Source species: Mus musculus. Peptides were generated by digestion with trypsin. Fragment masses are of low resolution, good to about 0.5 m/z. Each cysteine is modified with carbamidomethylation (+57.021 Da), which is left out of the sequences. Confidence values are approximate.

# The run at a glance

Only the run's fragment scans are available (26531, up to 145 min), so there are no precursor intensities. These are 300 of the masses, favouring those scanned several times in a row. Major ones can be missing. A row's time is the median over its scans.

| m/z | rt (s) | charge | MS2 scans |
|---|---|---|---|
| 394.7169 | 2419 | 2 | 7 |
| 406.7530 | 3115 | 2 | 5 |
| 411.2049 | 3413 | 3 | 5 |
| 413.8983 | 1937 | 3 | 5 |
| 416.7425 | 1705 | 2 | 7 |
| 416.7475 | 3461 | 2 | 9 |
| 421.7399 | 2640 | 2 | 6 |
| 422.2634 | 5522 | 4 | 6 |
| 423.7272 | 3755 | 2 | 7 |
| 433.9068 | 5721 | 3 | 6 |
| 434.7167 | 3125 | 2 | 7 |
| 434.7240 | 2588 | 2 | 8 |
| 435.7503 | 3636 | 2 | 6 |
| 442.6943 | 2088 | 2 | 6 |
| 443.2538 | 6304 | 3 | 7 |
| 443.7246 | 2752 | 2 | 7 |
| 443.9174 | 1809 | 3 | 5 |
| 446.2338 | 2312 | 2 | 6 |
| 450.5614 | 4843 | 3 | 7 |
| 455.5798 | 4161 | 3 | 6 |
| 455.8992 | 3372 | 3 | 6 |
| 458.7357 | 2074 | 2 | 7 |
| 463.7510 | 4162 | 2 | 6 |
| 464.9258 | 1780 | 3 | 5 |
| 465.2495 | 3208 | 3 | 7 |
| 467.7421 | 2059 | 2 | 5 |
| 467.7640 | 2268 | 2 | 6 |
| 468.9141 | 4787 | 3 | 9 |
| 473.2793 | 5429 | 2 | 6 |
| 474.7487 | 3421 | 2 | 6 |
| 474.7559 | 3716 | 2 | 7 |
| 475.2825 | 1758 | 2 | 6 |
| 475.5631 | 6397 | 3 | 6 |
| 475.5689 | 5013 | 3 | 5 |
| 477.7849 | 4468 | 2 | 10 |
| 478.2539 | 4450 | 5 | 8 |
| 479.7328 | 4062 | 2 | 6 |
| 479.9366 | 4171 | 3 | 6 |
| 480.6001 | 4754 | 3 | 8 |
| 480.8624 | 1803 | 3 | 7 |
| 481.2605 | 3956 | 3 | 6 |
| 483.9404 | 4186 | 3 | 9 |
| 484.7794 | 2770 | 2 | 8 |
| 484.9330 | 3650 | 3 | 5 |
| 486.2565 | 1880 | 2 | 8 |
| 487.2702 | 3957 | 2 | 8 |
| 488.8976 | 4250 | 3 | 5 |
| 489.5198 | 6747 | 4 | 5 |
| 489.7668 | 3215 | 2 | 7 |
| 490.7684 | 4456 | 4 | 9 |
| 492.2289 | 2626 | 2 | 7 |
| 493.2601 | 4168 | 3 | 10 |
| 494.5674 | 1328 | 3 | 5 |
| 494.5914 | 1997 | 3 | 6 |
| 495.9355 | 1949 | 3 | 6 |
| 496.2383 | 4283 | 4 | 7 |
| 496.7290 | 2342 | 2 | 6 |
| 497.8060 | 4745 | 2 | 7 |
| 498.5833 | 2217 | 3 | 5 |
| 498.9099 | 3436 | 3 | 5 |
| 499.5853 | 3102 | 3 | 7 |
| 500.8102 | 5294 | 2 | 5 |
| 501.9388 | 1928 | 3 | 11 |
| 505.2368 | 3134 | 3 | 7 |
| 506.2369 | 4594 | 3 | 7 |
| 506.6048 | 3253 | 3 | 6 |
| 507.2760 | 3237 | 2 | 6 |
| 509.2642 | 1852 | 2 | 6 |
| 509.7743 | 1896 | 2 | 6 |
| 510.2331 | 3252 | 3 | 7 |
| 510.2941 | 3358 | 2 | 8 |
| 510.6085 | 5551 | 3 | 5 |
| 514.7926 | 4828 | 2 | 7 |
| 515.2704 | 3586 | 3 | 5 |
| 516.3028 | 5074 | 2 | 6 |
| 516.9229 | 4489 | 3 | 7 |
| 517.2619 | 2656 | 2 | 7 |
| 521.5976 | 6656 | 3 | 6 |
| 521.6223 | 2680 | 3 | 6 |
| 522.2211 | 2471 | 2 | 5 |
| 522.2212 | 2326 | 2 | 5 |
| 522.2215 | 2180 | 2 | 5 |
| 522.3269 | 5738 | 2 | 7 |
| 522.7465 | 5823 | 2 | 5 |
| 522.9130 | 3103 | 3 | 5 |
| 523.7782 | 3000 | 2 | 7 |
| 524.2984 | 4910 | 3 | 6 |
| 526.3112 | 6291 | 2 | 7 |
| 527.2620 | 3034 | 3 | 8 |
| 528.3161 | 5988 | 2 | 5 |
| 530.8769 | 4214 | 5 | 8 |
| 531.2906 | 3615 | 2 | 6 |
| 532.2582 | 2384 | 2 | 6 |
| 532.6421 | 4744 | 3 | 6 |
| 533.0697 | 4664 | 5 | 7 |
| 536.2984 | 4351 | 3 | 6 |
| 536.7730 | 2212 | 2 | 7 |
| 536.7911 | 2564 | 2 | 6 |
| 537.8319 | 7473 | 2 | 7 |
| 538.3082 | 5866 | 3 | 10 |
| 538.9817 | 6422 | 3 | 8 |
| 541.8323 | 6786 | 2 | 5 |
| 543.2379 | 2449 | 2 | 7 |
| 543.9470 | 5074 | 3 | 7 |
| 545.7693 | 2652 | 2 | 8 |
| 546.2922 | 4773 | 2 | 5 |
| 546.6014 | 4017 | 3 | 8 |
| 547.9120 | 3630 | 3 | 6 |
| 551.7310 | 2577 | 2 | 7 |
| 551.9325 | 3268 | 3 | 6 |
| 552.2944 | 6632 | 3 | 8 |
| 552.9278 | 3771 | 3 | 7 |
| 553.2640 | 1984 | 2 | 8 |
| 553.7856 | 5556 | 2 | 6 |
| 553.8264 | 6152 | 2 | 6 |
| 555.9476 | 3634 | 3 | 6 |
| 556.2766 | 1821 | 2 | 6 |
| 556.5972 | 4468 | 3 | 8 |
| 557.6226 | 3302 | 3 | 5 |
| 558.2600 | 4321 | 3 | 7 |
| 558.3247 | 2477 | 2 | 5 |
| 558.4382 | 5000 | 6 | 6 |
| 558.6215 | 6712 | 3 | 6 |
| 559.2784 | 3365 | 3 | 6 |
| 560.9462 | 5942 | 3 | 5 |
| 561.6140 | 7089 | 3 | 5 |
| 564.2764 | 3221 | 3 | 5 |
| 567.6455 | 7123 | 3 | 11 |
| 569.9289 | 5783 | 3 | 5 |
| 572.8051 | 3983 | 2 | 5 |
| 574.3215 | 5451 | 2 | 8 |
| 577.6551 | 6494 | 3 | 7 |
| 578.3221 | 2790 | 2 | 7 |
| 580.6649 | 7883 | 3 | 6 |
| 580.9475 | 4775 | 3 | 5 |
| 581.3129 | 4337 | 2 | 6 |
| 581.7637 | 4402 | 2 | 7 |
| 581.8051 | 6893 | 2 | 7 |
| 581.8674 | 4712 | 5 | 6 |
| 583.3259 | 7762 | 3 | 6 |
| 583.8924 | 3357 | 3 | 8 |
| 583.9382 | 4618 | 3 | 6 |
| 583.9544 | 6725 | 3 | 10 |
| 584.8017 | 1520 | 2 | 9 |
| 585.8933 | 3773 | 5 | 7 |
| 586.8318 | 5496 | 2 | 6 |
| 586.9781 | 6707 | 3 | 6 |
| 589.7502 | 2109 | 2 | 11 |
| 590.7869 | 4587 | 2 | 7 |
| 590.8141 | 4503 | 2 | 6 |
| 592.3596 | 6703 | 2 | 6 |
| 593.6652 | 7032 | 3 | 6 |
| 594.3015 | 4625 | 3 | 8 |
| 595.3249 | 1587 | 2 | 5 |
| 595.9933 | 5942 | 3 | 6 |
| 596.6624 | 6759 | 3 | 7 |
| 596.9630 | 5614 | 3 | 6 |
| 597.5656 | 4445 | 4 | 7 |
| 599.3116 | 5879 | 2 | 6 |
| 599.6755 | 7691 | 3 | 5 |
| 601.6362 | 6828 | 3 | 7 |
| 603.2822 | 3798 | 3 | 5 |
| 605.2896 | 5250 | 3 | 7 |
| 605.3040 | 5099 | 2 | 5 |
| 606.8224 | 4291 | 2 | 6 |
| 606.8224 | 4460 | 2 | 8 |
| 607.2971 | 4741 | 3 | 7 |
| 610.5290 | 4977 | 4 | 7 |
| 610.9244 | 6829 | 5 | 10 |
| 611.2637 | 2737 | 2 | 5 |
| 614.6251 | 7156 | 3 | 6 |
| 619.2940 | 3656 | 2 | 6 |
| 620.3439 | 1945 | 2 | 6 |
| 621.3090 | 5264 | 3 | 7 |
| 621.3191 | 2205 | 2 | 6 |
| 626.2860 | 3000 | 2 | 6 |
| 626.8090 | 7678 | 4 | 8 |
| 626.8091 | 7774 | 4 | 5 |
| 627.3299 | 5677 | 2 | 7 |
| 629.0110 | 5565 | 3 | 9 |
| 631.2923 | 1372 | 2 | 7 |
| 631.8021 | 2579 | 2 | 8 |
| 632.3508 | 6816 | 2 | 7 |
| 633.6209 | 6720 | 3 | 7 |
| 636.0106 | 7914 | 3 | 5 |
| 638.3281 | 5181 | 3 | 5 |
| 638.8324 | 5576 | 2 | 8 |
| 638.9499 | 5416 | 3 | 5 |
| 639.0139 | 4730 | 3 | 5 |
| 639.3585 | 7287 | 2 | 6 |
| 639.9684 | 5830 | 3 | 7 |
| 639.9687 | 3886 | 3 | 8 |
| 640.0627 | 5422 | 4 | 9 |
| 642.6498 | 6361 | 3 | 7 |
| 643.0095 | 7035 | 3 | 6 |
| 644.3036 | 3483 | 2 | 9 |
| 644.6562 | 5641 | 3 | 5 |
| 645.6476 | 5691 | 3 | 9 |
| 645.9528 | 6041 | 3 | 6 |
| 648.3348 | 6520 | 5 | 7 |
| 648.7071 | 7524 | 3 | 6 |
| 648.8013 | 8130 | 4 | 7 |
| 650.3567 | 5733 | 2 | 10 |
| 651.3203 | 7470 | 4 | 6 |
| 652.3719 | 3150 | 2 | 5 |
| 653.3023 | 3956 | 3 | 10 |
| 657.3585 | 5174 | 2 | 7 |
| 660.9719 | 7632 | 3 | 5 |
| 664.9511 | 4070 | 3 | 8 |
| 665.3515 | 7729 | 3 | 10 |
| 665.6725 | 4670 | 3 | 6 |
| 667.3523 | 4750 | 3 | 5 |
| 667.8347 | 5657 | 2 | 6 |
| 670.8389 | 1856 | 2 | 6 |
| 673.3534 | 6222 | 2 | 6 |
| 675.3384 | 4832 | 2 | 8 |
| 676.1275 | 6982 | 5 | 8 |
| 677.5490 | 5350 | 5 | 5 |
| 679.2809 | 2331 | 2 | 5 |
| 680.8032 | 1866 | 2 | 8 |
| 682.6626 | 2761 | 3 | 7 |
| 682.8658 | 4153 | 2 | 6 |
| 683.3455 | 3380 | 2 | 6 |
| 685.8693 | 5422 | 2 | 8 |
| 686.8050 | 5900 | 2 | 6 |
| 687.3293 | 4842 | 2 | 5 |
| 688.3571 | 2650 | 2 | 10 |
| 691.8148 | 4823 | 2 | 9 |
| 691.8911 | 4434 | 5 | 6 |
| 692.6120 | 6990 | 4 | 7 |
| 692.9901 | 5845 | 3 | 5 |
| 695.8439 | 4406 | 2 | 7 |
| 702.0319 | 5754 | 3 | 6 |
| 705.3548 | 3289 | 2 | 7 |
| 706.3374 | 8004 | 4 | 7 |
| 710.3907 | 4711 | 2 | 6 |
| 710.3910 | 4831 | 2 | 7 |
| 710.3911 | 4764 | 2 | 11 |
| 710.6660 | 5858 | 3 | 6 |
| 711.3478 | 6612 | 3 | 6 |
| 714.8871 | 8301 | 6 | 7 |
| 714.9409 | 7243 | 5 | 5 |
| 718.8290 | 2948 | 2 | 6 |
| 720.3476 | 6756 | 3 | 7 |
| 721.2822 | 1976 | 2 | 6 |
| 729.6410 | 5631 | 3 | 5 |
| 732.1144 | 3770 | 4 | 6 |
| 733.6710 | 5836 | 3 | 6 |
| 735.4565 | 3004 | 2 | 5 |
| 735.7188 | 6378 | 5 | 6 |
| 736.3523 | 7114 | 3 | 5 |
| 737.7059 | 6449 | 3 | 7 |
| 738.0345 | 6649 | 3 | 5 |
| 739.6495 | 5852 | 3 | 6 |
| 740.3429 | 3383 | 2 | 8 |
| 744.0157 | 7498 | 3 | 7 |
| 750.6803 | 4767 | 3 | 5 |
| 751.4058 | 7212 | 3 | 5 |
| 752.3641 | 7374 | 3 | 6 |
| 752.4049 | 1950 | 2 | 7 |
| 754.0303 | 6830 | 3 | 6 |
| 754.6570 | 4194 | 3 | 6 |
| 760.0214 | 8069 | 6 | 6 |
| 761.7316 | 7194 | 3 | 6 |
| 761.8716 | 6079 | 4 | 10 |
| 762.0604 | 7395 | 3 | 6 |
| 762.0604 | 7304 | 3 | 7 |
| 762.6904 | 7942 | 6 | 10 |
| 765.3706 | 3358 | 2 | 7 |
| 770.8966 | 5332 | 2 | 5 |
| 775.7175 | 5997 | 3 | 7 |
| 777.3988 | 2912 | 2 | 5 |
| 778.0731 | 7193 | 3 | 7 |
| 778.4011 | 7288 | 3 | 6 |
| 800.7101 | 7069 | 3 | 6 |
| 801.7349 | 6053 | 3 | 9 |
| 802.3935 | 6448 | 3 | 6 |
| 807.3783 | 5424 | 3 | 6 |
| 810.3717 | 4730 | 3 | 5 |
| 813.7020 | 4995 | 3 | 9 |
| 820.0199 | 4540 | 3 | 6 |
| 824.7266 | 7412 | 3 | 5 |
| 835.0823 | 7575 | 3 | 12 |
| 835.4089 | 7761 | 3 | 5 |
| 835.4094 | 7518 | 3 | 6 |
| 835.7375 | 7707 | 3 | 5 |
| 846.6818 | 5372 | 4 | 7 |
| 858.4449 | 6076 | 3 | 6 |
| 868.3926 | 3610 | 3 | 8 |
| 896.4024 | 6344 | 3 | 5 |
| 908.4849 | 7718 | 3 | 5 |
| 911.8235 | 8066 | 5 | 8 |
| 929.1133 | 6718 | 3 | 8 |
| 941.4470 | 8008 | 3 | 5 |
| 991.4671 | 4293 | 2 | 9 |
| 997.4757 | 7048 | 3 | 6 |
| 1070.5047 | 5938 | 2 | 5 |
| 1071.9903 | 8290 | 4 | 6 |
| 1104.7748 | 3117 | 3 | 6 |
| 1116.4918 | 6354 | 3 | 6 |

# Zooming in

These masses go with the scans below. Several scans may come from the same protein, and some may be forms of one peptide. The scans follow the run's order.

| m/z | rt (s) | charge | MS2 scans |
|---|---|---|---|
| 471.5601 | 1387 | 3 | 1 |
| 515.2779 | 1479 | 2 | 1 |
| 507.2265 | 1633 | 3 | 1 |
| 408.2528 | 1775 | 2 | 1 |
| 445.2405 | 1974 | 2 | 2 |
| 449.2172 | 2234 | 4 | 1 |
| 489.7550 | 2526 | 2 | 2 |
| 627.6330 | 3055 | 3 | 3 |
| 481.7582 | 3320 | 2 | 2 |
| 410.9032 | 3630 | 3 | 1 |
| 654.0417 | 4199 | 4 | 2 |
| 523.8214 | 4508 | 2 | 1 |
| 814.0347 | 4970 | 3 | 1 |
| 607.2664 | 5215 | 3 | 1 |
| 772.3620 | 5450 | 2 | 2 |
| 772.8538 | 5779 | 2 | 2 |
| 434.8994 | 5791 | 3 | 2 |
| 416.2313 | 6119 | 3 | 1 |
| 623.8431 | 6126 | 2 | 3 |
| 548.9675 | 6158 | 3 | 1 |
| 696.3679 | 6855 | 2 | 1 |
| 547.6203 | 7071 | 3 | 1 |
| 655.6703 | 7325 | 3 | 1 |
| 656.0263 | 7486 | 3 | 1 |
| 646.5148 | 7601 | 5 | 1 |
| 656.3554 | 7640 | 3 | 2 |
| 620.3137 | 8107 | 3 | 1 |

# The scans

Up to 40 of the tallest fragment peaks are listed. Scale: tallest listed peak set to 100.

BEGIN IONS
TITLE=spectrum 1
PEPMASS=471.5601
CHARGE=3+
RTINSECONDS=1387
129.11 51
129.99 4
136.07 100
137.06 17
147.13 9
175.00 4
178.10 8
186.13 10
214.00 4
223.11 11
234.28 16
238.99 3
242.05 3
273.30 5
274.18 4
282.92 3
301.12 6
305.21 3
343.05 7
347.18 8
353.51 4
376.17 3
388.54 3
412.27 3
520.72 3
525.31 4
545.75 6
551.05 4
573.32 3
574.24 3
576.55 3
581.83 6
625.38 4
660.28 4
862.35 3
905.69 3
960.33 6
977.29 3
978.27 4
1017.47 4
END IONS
Assignments: 129.11: y1-H2O | 136.07: immonium Y | 147.13: y1 | 223.11: a2 | 234.28: y2 | 347.18: y3 | 551.05: b5 | 862.35: y8 | 977.29: y9
Best match: YSGKDGN(+0.98)NTQLSK
Confidence: 50%
Runners-up: YSGKDGNN(+0.98)TQLSK (confidence 45%)

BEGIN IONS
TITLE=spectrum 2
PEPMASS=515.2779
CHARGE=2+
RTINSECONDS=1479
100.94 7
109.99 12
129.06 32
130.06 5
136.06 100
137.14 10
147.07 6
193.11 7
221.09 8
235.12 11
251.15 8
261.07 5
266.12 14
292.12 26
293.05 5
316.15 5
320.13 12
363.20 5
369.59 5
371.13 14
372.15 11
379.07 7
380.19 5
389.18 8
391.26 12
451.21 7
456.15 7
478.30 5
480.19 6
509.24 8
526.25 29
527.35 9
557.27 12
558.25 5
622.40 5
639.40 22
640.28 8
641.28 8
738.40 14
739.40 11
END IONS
Assignments: 109.99: immonium H | 129.06: b2 | 136.06: immonium Y | 147.07: y1 | 261.07: y2 | 292.12: b3 | 320.13: y5²⁺ | 363.20: a4 | 371.13: y3-H2O | 389.18: y3 | 391.26: b4 | 451.21: y7²⁺ | 509.24: y4-NH3 | 526.25: y4 | 527.35: y4+i | 622.40: y5-NH3 | 639.40: y5 | 640.28: y5+i | 641.28: b6 | 738.40: y6
Best match: AGYVLHQNK
Confidence: 99%

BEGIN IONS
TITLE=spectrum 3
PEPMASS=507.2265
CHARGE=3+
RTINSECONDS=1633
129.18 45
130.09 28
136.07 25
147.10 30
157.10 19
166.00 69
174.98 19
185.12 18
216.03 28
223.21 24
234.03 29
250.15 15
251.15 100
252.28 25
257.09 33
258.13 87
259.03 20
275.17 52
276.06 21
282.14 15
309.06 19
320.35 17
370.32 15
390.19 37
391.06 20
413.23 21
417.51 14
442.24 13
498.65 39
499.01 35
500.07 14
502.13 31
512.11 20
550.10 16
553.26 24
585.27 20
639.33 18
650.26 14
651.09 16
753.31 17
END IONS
Assignments: 129.18: y1-H2O | 136.07: immonium Y | 147.10: y1 | 223.21: a2 | 251.15: b2 | 257.09: y2-H2O | 258.13: y2-NH3 | 275.17: y2 | 390.19: y3 | 442.24: y7²⁺ | 553.26: y4 | 650.26: y5-NH3
Best match: IHPSDSDTNYN(+0.98)QK
Confidence: 95%

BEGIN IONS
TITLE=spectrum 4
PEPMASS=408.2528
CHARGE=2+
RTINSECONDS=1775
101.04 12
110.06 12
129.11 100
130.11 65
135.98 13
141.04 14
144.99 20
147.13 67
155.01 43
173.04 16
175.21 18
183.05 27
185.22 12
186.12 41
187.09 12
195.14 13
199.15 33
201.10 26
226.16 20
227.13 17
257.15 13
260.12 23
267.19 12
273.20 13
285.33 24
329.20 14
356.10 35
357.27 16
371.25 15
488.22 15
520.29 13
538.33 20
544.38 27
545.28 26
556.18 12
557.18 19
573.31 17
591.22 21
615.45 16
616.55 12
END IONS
Assignments: 129.11: y1-H2O | 147.13: y1 | 173.04: a2 | 183.05: b2-H2O | 201.10: b2 | 260.12: y2 | 329.20: b4 | 538.33: b6-H2O | 544.38: y5 | 615.45: y6
Best match: (+42.01)-GTAGKVIK
Confidence: 99%

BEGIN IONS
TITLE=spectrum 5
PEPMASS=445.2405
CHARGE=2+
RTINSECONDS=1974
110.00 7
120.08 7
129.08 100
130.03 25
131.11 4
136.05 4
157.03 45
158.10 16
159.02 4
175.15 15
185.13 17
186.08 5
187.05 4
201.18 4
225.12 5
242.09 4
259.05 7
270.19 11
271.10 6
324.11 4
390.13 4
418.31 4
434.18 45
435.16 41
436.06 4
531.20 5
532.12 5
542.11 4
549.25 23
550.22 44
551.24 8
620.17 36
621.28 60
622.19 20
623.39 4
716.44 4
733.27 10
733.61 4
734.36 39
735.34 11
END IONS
Assignments: 129.08: a2 | 157.03: b2 | 175.15: y1 | 242.09: a3 | 259.05: y2-NH3 | 270.19: b3 | 434.18: y4 | 531.20: y5-H2O | 532.12: y5-NH3 | 549.25: y5 | 620.17: y6 | 716.44: y7-NH3 | 733.27: y7
Best match: GVLADGTTR
Confidence: 99%

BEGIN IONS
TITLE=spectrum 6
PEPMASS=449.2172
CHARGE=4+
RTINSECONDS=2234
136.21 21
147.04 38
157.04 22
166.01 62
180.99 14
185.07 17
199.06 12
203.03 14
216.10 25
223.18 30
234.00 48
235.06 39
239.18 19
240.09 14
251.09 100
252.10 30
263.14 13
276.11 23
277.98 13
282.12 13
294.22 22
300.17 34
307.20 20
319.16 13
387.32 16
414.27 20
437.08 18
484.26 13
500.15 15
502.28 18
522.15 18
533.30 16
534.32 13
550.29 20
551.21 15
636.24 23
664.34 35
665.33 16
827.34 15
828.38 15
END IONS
Compared with scan 3, this peptide measures about 274.18 Da heavier. The peaks in common include that scan's b2 and y1. Moved by the same mass: that scan's y3 to 664.34 (y5 here), y4 to 827.34 (y6 here).
Assignments: 147.04: y1 | 223.18: a2 | 251.09: b2 | 294.22: y2 | 319.16: b6²⁺ | 414.27: y6²⁺ | 484.26: b9²⁺ | 522.15: y8²⁺ or a5 | 533.30: y4-NH3 | 550.29: y4 | 664.34: y5 | 665.33: y5+i | 827.34: y6
Best match: IHPSDSDTNYNQKFK
Confidence: 99%

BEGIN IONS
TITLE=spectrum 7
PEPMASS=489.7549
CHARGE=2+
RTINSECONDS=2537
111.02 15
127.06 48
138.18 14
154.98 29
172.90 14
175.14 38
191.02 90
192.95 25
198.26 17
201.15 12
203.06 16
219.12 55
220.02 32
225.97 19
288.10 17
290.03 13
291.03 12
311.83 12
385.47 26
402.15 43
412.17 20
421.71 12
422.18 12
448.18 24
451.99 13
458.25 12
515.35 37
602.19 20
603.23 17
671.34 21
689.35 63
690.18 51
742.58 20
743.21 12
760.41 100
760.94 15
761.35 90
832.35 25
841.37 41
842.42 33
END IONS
Assignments: 175.14: y1 | 191.02: a2 | 201.15: b2-H2O | 219.12: b2 | 288.10: y2 | 290.03: b3 | 402.15: y3 | 515.35: y4 | 602.19: y5 | 671.34: y6-H2O | 689.35: y6 | 760.41: y7
Best match: M(+15.99)AASSLNIR
Confidence: 99%

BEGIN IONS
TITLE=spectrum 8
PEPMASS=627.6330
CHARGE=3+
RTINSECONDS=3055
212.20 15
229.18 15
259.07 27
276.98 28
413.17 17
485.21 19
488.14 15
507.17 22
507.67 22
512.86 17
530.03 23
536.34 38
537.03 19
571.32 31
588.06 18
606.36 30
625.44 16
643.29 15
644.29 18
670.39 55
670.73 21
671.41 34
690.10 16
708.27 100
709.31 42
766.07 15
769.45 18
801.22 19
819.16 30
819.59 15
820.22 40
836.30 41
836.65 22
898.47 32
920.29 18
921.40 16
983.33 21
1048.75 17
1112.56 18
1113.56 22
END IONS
Assignments: 259.07: y2-NH3 | 536.34: y4 | 571.32: b6 | 606.36: y10²⁺ | 670.39: b7 | 708.27: y6 | 709.31: y6+i | 769.45: b8 | 820.22: y15²⁺ | 836.30: y7 | 898.47: b9 | 983.33: y8 | 1112.56: y9
Best match: KIQGGSVVEM(+15.99)QGDEMTR
Confidence: 99%

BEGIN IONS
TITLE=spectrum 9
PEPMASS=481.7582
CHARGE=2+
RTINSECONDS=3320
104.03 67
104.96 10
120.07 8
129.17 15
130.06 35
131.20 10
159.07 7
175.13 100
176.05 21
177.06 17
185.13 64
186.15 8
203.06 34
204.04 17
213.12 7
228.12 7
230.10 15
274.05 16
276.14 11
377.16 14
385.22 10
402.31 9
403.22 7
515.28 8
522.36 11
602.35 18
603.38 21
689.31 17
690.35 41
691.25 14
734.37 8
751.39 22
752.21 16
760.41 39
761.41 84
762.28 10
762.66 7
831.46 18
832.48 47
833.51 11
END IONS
Against scan 7, this peptide measures about 15.99 Da lighter. Recurring here: that scan's y1, y3, y4, y5, y6 and y7. Shifted by that mass: that scan's b2 to 203.06, b3 to 274.05.
Assignments: 175.13: y1 | 185.13: b2-H2O | 203.06: b2 | 274.05: b3 | 385.22: y3-NH3 | 402.31: y3 | 515.28: y4 | 602.35: y5 | 689.31: y6 | 760.41: y7 | 831.46: y8
Best match: MAASSLNIR
Confidence: 99%

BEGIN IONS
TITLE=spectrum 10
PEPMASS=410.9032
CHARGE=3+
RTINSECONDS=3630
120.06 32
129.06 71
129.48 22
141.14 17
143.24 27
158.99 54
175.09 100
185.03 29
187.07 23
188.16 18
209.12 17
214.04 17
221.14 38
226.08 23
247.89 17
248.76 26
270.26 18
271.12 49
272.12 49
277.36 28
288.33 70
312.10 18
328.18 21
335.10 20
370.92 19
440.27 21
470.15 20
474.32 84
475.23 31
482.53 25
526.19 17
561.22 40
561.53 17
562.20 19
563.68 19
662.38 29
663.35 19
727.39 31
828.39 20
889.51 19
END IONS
Assignments: 158.99: immonium W | 175.09: y1 | 214.04: b2 | 270.26: y2-H2O | 288.33: y2 | 474.32: y3 | 475.23: y3+i | 561.22: y4 | 662.38: y5 | 889.51: y8
Best match: VNKGVATSWLR
Confidence: 95%

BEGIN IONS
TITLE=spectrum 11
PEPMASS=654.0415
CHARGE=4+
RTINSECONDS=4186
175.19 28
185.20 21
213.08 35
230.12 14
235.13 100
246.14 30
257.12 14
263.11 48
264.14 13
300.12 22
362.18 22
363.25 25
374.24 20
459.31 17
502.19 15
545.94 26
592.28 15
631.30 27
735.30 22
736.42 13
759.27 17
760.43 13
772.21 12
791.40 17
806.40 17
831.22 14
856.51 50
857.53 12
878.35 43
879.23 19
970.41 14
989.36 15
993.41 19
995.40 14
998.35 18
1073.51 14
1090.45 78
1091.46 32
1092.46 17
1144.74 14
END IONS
Assignments: 175.19: y1 | 235.13: a2 | 246.14: y2 | 263.11: b2 | 362.18: b3 | 374.24: y3 | 502.19: y4 | 545.94: y9²⁺ | 631.30: y5 | 791.40: y6 | 878.35: y7 | 879.23: y7+i | 993.41: y8 | 1073.51: y9-NH3 | 1090.45: y9 | 1091.46: y9+i
Best match: YVVISHTAGSFCNSPDSCEQQAR
Confidence: 99%

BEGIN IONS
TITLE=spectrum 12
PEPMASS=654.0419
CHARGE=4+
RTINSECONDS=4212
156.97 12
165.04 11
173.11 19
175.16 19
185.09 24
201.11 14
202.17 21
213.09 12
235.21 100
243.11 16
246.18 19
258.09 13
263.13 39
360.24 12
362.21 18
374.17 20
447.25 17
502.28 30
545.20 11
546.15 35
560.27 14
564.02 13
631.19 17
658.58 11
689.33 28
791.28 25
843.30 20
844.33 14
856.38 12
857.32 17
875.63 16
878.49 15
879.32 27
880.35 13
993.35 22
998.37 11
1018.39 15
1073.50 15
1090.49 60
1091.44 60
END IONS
The same precursor as scan 11 and at about the same time. The peaks in common include scan 11's y3, y4, y5, y6, y7, y8, y9 and y9²⁺.
Assignments: 175.16: y1 | 235.21: a2 | 246.18: y2 | 263.13: b2 | 362.21: b3 | 374.17: y3 | 447.25: a4 | 502.28: y4 | 546.15: y9²⁺ | 631.19: y5 | 791.28: y6 | 843.30: y14²⁺ | 878.49: y7 | 993.35: y8 | 1073.50: y9-NH3 | 1090.49: y9
Best match: YVVISHTAGSFCNSPDSCEQQAR
Confidence: 99%

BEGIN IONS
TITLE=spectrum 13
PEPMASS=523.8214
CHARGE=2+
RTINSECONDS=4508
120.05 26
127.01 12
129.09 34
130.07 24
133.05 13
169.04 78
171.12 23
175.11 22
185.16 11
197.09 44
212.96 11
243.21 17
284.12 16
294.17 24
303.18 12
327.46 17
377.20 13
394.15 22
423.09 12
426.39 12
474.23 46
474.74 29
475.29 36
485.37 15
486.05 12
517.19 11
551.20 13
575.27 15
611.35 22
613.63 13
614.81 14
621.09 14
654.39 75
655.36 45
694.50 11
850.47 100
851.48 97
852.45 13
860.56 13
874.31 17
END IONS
Assignments: 169.04: a2 | 175.11: y1 | 197.09: b2 | 294.17: b3 | 377.20: y7²⁺ | 474.23: y9²⁺ | 654.39: y6 | 850.47: y8
Best match: VPPVPLTAPR
Confidence: 99%

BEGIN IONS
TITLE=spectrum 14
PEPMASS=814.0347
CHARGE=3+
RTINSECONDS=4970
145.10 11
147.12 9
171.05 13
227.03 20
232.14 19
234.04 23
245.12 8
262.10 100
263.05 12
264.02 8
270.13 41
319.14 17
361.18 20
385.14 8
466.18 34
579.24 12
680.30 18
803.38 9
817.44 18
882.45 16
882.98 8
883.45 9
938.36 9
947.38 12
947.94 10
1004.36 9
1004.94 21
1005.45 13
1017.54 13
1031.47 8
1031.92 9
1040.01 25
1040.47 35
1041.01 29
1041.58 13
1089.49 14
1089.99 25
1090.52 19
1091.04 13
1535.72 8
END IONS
Assignments: -
Best match: no peptide assigned

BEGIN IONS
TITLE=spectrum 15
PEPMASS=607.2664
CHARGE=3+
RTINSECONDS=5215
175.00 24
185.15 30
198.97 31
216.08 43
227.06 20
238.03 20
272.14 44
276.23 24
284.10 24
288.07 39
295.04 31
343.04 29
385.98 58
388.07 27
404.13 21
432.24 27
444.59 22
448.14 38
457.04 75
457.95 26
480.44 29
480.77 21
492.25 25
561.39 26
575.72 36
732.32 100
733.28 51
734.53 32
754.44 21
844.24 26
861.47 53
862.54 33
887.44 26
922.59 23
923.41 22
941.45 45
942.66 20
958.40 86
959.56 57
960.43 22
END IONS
Assignments: 175.00: y1 | 238.03: b4²⁺ | 288.07: y2 | 404.13: b3 | 448.14: y3 | 480.44: b8²⁺ | 561.39: y4 | 732.32: y6 | 733.28: y6+i | 844.24: b7-H2O or y7-NH3 | 861.47: y7 | 862.54: y7+i | 958.40: y8 | 959.56: y8+i
Best match: ECNACLNPEGNLCIR
Confidence: 99%

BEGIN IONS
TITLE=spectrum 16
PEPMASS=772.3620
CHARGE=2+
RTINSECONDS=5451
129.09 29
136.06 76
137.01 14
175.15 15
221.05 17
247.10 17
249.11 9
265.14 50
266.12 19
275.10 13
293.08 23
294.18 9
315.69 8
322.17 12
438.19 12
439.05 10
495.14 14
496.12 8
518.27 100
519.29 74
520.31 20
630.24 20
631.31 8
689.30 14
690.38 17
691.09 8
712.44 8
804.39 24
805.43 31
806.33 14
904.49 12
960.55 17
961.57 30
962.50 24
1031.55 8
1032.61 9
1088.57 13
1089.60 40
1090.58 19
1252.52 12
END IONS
Assignments: 136.06: immonium Y | 175.15: y1 | 265.14: a2 | 275.10: b2-H2O | 293.08: b2 | 322.17: y2 | 438.19: b3-H2O | 495.14: b4-H2O | 518.27: y4 | 690.38: y6 | 804.39: y7 | 960.55: y9 | 1031.55: y10 | 1088.57: y11
Best match: EYYGAGVNGDPVFR
Confidence: 99%

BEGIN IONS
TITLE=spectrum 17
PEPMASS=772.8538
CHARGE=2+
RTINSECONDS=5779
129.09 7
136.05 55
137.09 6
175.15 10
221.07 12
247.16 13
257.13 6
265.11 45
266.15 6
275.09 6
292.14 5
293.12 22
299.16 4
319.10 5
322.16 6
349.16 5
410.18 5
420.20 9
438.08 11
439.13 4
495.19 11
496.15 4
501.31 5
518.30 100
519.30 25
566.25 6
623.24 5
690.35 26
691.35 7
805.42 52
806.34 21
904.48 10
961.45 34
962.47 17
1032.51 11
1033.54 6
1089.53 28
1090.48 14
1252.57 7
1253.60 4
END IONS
Against scan 16, the neutral mass is about 0.98 Da heavier. Shared peaks include that scan's b2, y1, y2, y4 and y6.
Assignments: 136.05: immonium Y | 175.15: y1 | 265.11: a2 | 275.09: b2-H2O | 293.12: b2 | 322.16: y2 | 438.08: b3-H2O | 495.19: b4-H2O | 501.31: y4-NH3 | 518.30: y4 | 519.30: y4+i | 566.25: b5-H2O | 623.24: b6-H2O | 690.35: y6 | 691.35: y6+i | 805.42: y7 | 806.34: y7+i | 904.48: y8 | 961.45: y9 | 962.47: y9+i | 1032.51: y10 | 1033.54: y10+i | 1089.53: y11 | 1090.48: y11+i | 1252.57: y12 | 1253.60: y12+i
Best match: EYYGAGVN(+0.98)GDPVFR
Confidence: 98%

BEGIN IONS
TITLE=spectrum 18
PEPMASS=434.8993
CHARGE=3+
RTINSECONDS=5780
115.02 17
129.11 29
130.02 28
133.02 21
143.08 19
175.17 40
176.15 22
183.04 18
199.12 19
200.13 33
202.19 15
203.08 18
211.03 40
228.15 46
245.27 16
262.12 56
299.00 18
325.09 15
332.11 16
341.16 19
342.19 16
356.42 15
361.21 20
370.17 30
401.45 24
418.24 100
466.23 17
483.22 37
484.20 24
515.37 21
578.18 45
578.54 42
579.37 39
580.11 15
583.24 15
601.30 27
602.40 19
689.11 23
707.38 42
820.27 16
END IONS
Assignments: 115.02: a2 | 143.08: b2 | 175.17: y1 | 228.15: a3 | 262.12: y2 | 299.00: b6²⁺ | 361.21: y3 | 370.17: b4 | 418.24: y4 | 466.23: b5-NH3 | 483.22: b5 | 515.37: y9-H2O²⁺ | 578.18: y5 | 707.38: y6 | 820.27: y7
Best match: AALNLLECGVSR
Confidence: 99%

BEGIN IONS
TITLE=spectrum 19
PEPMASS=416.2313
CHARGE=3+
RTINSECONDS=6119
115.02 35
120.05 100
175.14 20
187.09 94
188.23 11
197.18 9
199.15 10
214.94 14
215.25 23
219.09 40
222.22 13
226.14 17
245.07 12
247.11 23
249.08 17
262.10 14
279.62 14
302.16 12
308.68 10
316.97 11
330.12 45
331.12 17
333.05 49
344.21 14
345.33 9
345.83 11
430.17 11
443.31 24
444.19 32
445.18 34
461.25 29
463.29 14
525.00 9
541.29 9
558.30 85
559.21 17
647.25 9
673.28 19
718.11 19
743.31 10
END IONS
Assignments: 120.05: immonium F | 175.14: y1 | 219.09: a2 | 245.07: y2-NH3 | 247.11: b2 | 262.10: y2 | 279.62: y5²⁺ | 330.12: b3-H2O | 333.05: y3 | 443.31: b4-H2O or y4-H2O | 461.25: y4 or b4 | 541.29: y5-NH3 | 558.30: y5 | 559.21: y5+i | 673.28: y6
Best match: VFTLLDPQASR
Confidence: 99%

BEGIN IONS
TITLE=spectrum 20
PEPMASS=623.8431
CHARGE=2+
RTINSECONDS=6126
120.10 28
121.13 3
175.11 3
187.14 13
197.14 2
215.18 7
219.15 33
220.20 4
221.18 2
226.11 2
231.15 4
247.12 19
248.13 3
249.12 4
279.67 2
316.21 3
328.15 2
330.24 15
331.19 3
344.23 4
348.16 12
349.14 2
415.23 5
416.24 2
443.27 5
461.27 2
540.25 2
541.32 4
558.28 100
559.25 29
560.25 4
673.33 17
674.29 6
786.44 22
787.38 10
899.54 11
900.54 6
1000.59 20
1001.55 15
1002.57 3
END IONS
Same neutral mass as scan 19, at another charge and at about the same time. Shared peaks include that scan's b2, y1, y5, y5²⁺ and y6.
Assignments: 120.10: immonium F | 175.11: y1 | 219.15: a2 | 247.12: b2 | 279.67: y5²⁺ | 316.21: y3-NH3 | 328.15: y6-H2O²⁺ | 330.24: b3-H2O | 348.16: b3 | 540.25: y5-H2O | 541.32: y5-NH3 | 558.28: y5 | 559.25: y5+i | 673.33: y6 | 674.29: y6+i | 786.44: y7 or b7 | 899.54: y8 | 900.54: y8+i | 1000.59: y9 | 1001.55: y9+i
Best match: VFTLLDPQASR
Confidence: 99%

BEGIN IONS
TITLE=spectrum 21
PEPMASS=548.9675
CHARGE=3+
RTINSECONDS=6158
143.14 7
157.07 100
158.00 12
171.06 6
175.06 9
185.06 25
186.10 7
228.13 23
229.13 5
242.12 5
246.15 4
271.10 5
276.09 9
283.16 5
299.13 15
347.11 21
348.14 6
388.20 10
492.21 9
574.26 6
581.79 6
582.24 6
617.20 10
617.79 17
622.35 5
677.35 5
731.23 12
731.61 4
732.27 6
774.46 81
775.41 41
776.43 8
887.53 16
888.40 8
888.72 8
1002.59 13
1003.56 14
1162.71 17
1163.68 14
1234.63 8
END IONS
Assignments: 157.07: a2 or y1-H2O | 175.06: y1 | 185.06: b2 | 228.13: y2-H2O | 242.12: b3 | 246.15: y2 | 271.10: a4 | 299.13: b4 | 388.20: y10³⁺ or y7²⁺ | 492.21: y4 | 582.24: y10²⁺ | 617.79: y11²⁺ | 677.35: y6 | 731.23: y14²⁺ | 774.46: y7 | 775.41: y7+i | 887.53: y8 | 888.40: y8+i | 1002.59: y9 | 1162.71: y10 | 1163.68: y10+i
Best match: ALGGLACDLPGKFVAR
Confidence: 99%

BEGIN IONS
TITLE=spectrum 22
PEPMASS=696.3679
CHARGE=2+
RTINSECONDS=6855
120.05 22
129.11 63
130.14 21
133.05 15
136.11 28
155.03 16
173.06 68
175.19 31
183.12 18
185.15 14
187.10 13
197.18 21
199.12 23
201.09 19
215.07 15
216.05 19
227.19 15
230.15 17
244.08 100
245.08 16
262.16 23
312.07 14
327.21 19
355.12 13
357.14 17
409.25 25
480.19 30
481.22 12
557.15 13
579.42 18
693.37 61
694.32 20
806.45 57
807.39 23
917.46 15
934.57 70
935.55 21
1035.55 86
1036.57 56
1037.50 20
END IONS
Assignments: 120.05: immonium F | 155.03: b2-H2O | 173.06: b2 | 175.19: y1 | 216.05: a3 | 244.08: b3 | 262.16: y2 | 357.14: b4 | 409.25: y3 | 480.19: y4 | 481.22: y4+i | 579.42: y5 | 693.37: y6 | 694.32: y6+i | 806.45: y7 | 807.39: y7+i | 917.46: y8-NH3 | 934.57: y8 | 935.55: y8+i | 1035.55: y9 | 1036.57: y9+i
Best match: DGALTQLNVAFSR
Confidence: 99%

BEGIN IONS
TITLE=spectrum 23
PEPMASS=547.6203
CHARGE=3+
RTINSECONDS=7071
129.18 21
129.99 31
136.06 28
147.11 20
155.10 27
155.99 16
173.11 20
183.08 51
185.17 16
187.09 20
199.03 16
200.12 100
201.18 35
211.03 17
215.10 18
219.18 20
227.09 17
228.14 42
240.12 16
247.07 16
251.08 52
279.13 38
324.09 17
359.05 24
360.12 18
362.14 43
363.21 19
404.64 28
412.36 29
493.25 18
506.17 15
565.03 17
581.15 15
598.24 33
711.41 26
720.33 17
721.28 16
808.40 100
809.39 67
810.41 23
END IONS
Assignments: 147.11: y1 | 200.12: a2 | 228.14: b2 | 359.05: b3 | 404.64: y7²⁺ | 412.36: y3 | 506.17: b4 | 598.24: y5 | 711.41: y6 | 720.33: b6 | 808.40: y7 | 809.39: y7+i
Best match: NLMFVDIPIADHQK
Confidence: 99%

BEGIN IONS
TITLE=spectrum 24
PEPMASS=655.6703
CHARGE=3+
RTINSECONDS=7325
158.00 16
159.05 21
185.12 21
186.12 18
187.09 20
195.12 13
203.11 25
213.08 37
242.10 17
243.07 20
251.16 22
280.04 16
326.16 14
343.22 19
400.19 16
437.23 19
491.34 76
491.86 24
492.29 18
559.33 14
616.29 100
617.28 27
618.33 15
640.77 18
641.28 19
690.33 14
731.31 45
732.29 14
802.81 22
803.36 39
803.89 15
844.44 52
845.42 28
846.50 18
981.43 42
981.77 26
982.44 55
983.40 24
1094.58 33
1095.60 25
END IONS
Assignments: 158.00: y1-NH3 | 159.05: immonium W | 203.11: a2 or y3²⁺ | 213.08: b2-H2O | 326.16: b3-H2O | 343.22: b6²⁺ | 491.34: y9²⁺ | 559.33: y5 | 616.29: y6 | 617.28: y6+i | 641.28: y11²⁺ | 690.33: y12²⁺ | 731.31: y7 | 732.29: y7+i | 844.44: y8 | 845.42: y8+i | 981.43: y9 | 1094.58: y10 | 1095.60: y10+i
Best match: ETLQNVWIHLDGPGVMR
Confidence: 99%

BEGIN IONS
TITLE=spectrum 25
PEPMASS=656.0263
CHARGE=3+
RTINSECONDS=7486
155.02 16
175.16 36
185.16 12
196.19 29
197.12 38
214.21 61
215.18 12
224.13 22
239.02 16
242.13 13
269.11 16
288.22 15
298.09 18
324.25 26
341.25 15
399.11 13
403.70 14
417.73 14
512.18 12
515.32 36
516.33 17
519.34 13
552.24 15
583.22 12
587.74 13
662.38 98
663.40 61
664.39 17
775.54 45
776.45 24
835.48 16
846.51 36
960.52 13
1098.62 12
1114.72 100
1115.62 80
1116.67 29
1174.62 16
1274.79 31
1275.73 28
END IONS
Assignments: 175.16: y1 | 214.21: a2 | 224.13: b2-H2O | 242.13: b2 | 288.22: y2 | 324.25: b3-NH3 | 341.25: b3 | 515.32: y4 | 516.33: y4+i | 662.38: y5 | 775.54: y6 | 776.45: y6+i | 835.48: b7-NH3 | 846.51: y7 | 960.52: y8 | 1114.72: y10 | 1115.62: y10+i | 1174.62: b11-NH3 | 1274.79: y11 | 1275.73: y11+i
Best match: QLVLTHCPGNALFNLLR
Confidence: 99%

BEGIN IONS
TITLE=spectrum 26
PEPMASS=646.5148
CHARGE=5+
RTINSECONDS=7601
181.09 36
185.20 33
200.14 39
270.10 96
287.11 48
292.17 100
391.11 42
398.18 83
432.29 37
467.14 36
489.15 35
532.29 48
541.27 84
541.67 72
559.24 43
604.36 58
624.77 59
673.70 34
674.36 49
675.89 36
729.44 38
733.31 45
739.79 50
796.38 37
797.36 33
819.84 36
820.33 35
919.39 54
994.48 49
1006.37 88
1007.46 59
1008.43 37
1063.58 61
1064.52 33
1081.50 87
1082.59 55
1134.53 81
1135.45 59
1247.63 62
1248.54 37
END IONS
Assignments: 467.14: y3 | 541.27: b10²⁺ | 604.36: y4 | 675.89: b13²⁺ | 733.31: y5 | 739.79: b14²⁺ | 796.38: b15²⁺ | 919.39: y6 | 994.48: b9 | 1006.37: y7 | 1007.46: y7+i | 1081.50: b10 | 1082.59: b10+i | 1134.53: y8 | 1135.45: y8+i | 1247.63: y9 | 1248.54: y9+i
Best match: GHRDVQSTLSPGDQLYQVIQSWEHYRE
Confidence: 99%

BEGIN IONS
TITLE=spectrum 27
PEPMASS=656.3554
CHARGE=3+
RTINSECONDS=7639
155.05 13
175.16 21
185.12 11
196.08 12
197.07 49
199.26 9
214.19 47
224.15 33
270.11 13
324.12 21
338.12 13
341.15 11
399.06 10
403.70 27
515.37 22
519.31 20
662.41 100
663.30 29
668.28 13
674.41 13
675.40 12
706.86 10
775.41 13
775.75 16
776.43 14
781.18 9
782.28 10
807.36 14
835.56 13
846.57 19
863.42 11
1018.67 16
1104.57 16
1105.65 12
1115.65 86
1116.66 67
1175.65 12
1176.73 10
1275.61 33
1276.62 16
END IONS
Against scan 25, the neutral mass is about 0.99 Da heavier. Recurring here: that scan's b3, y1, y4, y5 and y7.
Assignments: 175.16: y1 | 214.19: a2 | 224.15: b2-H2O | 341.15: b3 | 515.37: y4 | 662.41: y5 | 663.30: y5+i | 674.41: b6-H2O | 706.86: y12²⁺ | 846.57: y7 | 863.42: y15²⁺ | 1018.67: y9 | 1104.57: b10-NH3 | 1105.65: b10-NH3+i | 1115.65: y10 | 1116.66: y10+i | 1275.61: y11 | 1276.62: y11+i
Best match: QLVLTHCPGN(+0.98)ALFNLLR
Confidence: 95%

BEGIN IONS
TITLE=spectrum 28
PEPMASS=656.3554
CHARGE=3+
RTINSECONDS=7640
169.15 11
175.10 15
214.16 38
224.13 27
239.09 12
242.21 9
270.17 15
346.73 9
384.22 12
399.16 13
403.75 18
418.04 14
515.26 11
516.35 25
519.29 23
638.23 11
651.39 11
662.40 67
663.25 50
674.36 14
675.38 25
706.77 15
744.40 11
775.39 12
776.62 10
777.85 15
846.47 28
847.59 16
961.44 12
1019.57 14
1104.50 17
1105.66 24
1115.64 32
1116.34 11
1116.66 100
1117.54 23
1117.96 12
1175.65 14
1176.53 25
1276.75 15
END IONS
Same precursor as scan 27 and at about the same time. The peaks in common include that scan's y1, y4, y5, y7, y10 and y12²⁺.
Assignments: 175.10: y1 | 214.16: a2 | 224.13: b2-H2O | 242.21: b2 | 270.17: y2-H2O | 346.73: b6²⁺ | 384.22: y3-NH3 | 515.26: y4 | 638.23: y11²⁺ | 662.40: y5 | 674.36: b6-H2O | 675.38: b6-NH3 | 706.77: y12²⁺ | 775.39: y6 | 846.47: y7 | 847.59: y7+i | 961.44: y8 | 1115.64: y10
Best match: QLVLTHCPGN(+0.98)ALFNLLR
Confidence: 90%
Runners-up: QLVLTHCPGNALFN(+0.98)LLR (confidence 5%)

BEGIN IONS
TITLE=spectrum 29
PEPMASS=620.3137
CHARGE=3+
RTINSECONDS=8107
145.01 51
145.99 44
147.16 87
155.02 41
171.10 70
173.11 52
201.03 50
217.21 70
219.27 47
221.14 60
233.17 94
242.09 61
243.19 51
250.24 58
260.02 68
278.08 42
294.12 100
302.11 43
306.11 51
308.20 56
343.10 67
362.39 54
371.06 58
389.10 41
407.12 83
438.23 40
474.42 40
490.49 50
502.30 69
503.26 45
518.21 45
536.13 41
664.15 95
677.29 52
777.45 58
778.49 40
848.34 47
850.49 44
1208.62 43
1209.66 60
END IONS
Assignments: -
Best match: no confident match

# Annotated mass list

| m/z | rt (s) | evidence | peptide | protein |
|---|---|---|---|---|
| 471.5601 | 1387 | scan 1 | YSGKDGN(+0.98)NTQLSK (site uncertain) | S100a11 |
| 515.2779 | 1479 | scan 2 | AGYVLHQNK | Masp2 |
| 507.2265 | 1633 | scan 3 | IHPSDSDTNYN(+0.98)QK | Ig heavy chain V region 102 (P01750) |
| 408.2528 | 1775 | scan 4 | (+42.01)-GTAGKVIK | Adh7 |
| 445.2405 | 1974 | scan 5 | GVLADGTTR | Adh7 |
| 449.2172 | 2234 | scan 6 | IHPSDSDTNYNQKFK | Ig heavy chain V region 102 (P01750) |
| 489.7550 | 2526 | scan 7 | M(+15.99)AASSLNIR | Masp2 |
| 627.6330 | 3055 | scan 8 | KIQGGSVVEM(+15.99)QGDEMTR | Idh1 |
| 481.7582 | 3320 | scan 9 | MAASSLNIR | Masp2 |
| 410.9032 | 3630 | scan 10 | VNKGVATSWLR | Por |
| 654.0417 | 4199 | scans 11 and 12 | YVVISHTAGSFCNSPDSCEQQAR | Pglyrp1 |
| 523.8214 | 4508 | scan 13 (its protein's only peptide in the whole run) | VPPVPLTAPR | Tie1 (rests on one peptide) |
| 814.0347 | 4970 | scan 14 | unknown | - |
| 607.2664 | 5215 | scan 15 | ECNACLNPEGNLCIR | Adh7 |
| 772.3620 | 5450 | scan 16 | EYYGAGVNGDPVFR | Pglyrp2 |
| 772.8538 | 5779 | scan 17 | EYYGAGVN(+0.98)GDPVFR | Pglyrp2 |
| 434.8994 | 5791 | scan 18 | AALNLLECGVSR | Pglyrp1 |
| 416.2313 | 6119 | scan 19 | VFTLLDPQASR | Pglyrp2 |
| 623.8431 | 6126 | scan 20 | VFTLLDPQASR | Pglyrp2 |
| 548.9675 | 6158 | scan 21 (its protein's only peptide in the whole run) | ALGGLACDLPGKFVAR | Msln (rests on one peptide) |
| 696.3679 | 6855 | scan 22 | DGALTQLNVAFSR | Por |
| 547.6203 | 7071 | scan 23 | NLMFVDIPIADHQK | Masp2 |
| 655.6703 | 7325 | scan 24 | ETLQNVWIHLDGPGVMR | F13a1 |
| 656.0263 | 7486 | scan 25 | QLVLTHCPGNALFNLLR | Pglyrp2 |
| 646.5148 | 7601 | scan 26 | GHRDVQSTLSPGDQLYQVIQSWEHYRE | Pglyrp1 |
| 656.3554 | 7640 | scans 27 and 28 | QLVLTHCPGN(+0.98)ALFNLLR | Pglyrp2 |
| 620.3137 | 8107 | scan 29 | unknown | - |

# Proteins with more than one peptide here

- Scans 2, 7, 9 and 23: 3 peptides of Mannan-binding lectin serine protease 2 (Masp2, Q91WP0). These scans cover residues 169-177, 490-498 and 584-597 of its 685 residues.
- Scans 3 and 6: 2 peptides of Ig heavy chain V region 102 (P01750). These scans cover residues 70-84 of its 117 residues.
- Scans 4, 5 and 15: 3 peptides of All-trans-retinol dehydrogenase [NAD(+)] ADH7 (Adh7, Q64437). These scans cover residues 2-9, 100-114 and 121-129 of its 374 residues.
- Scans 10 and 22: 2 peptides of NADPH--cytochrome P450 reductase (Por, P37040). These scans cover residues 485-495 and 585-597 of its 678 residues.
- Scans 11, 12, 18 and 26: 3 peptides of Peptidoglycan recognition protein 1 (Pglyrp1, O88593). These scans cover residues 43-65, 134-145 and 156-182 of its 182 residues.
- Scans 16, 17, 19, 20, 25, 27 and 28: 3 peptides of N-acetylmuramoyl-L-alanine amidase (Pglyrp2, Q8VCS0). These scans cover residues 237-247, 282-295 and 504-520 of its 530 residues.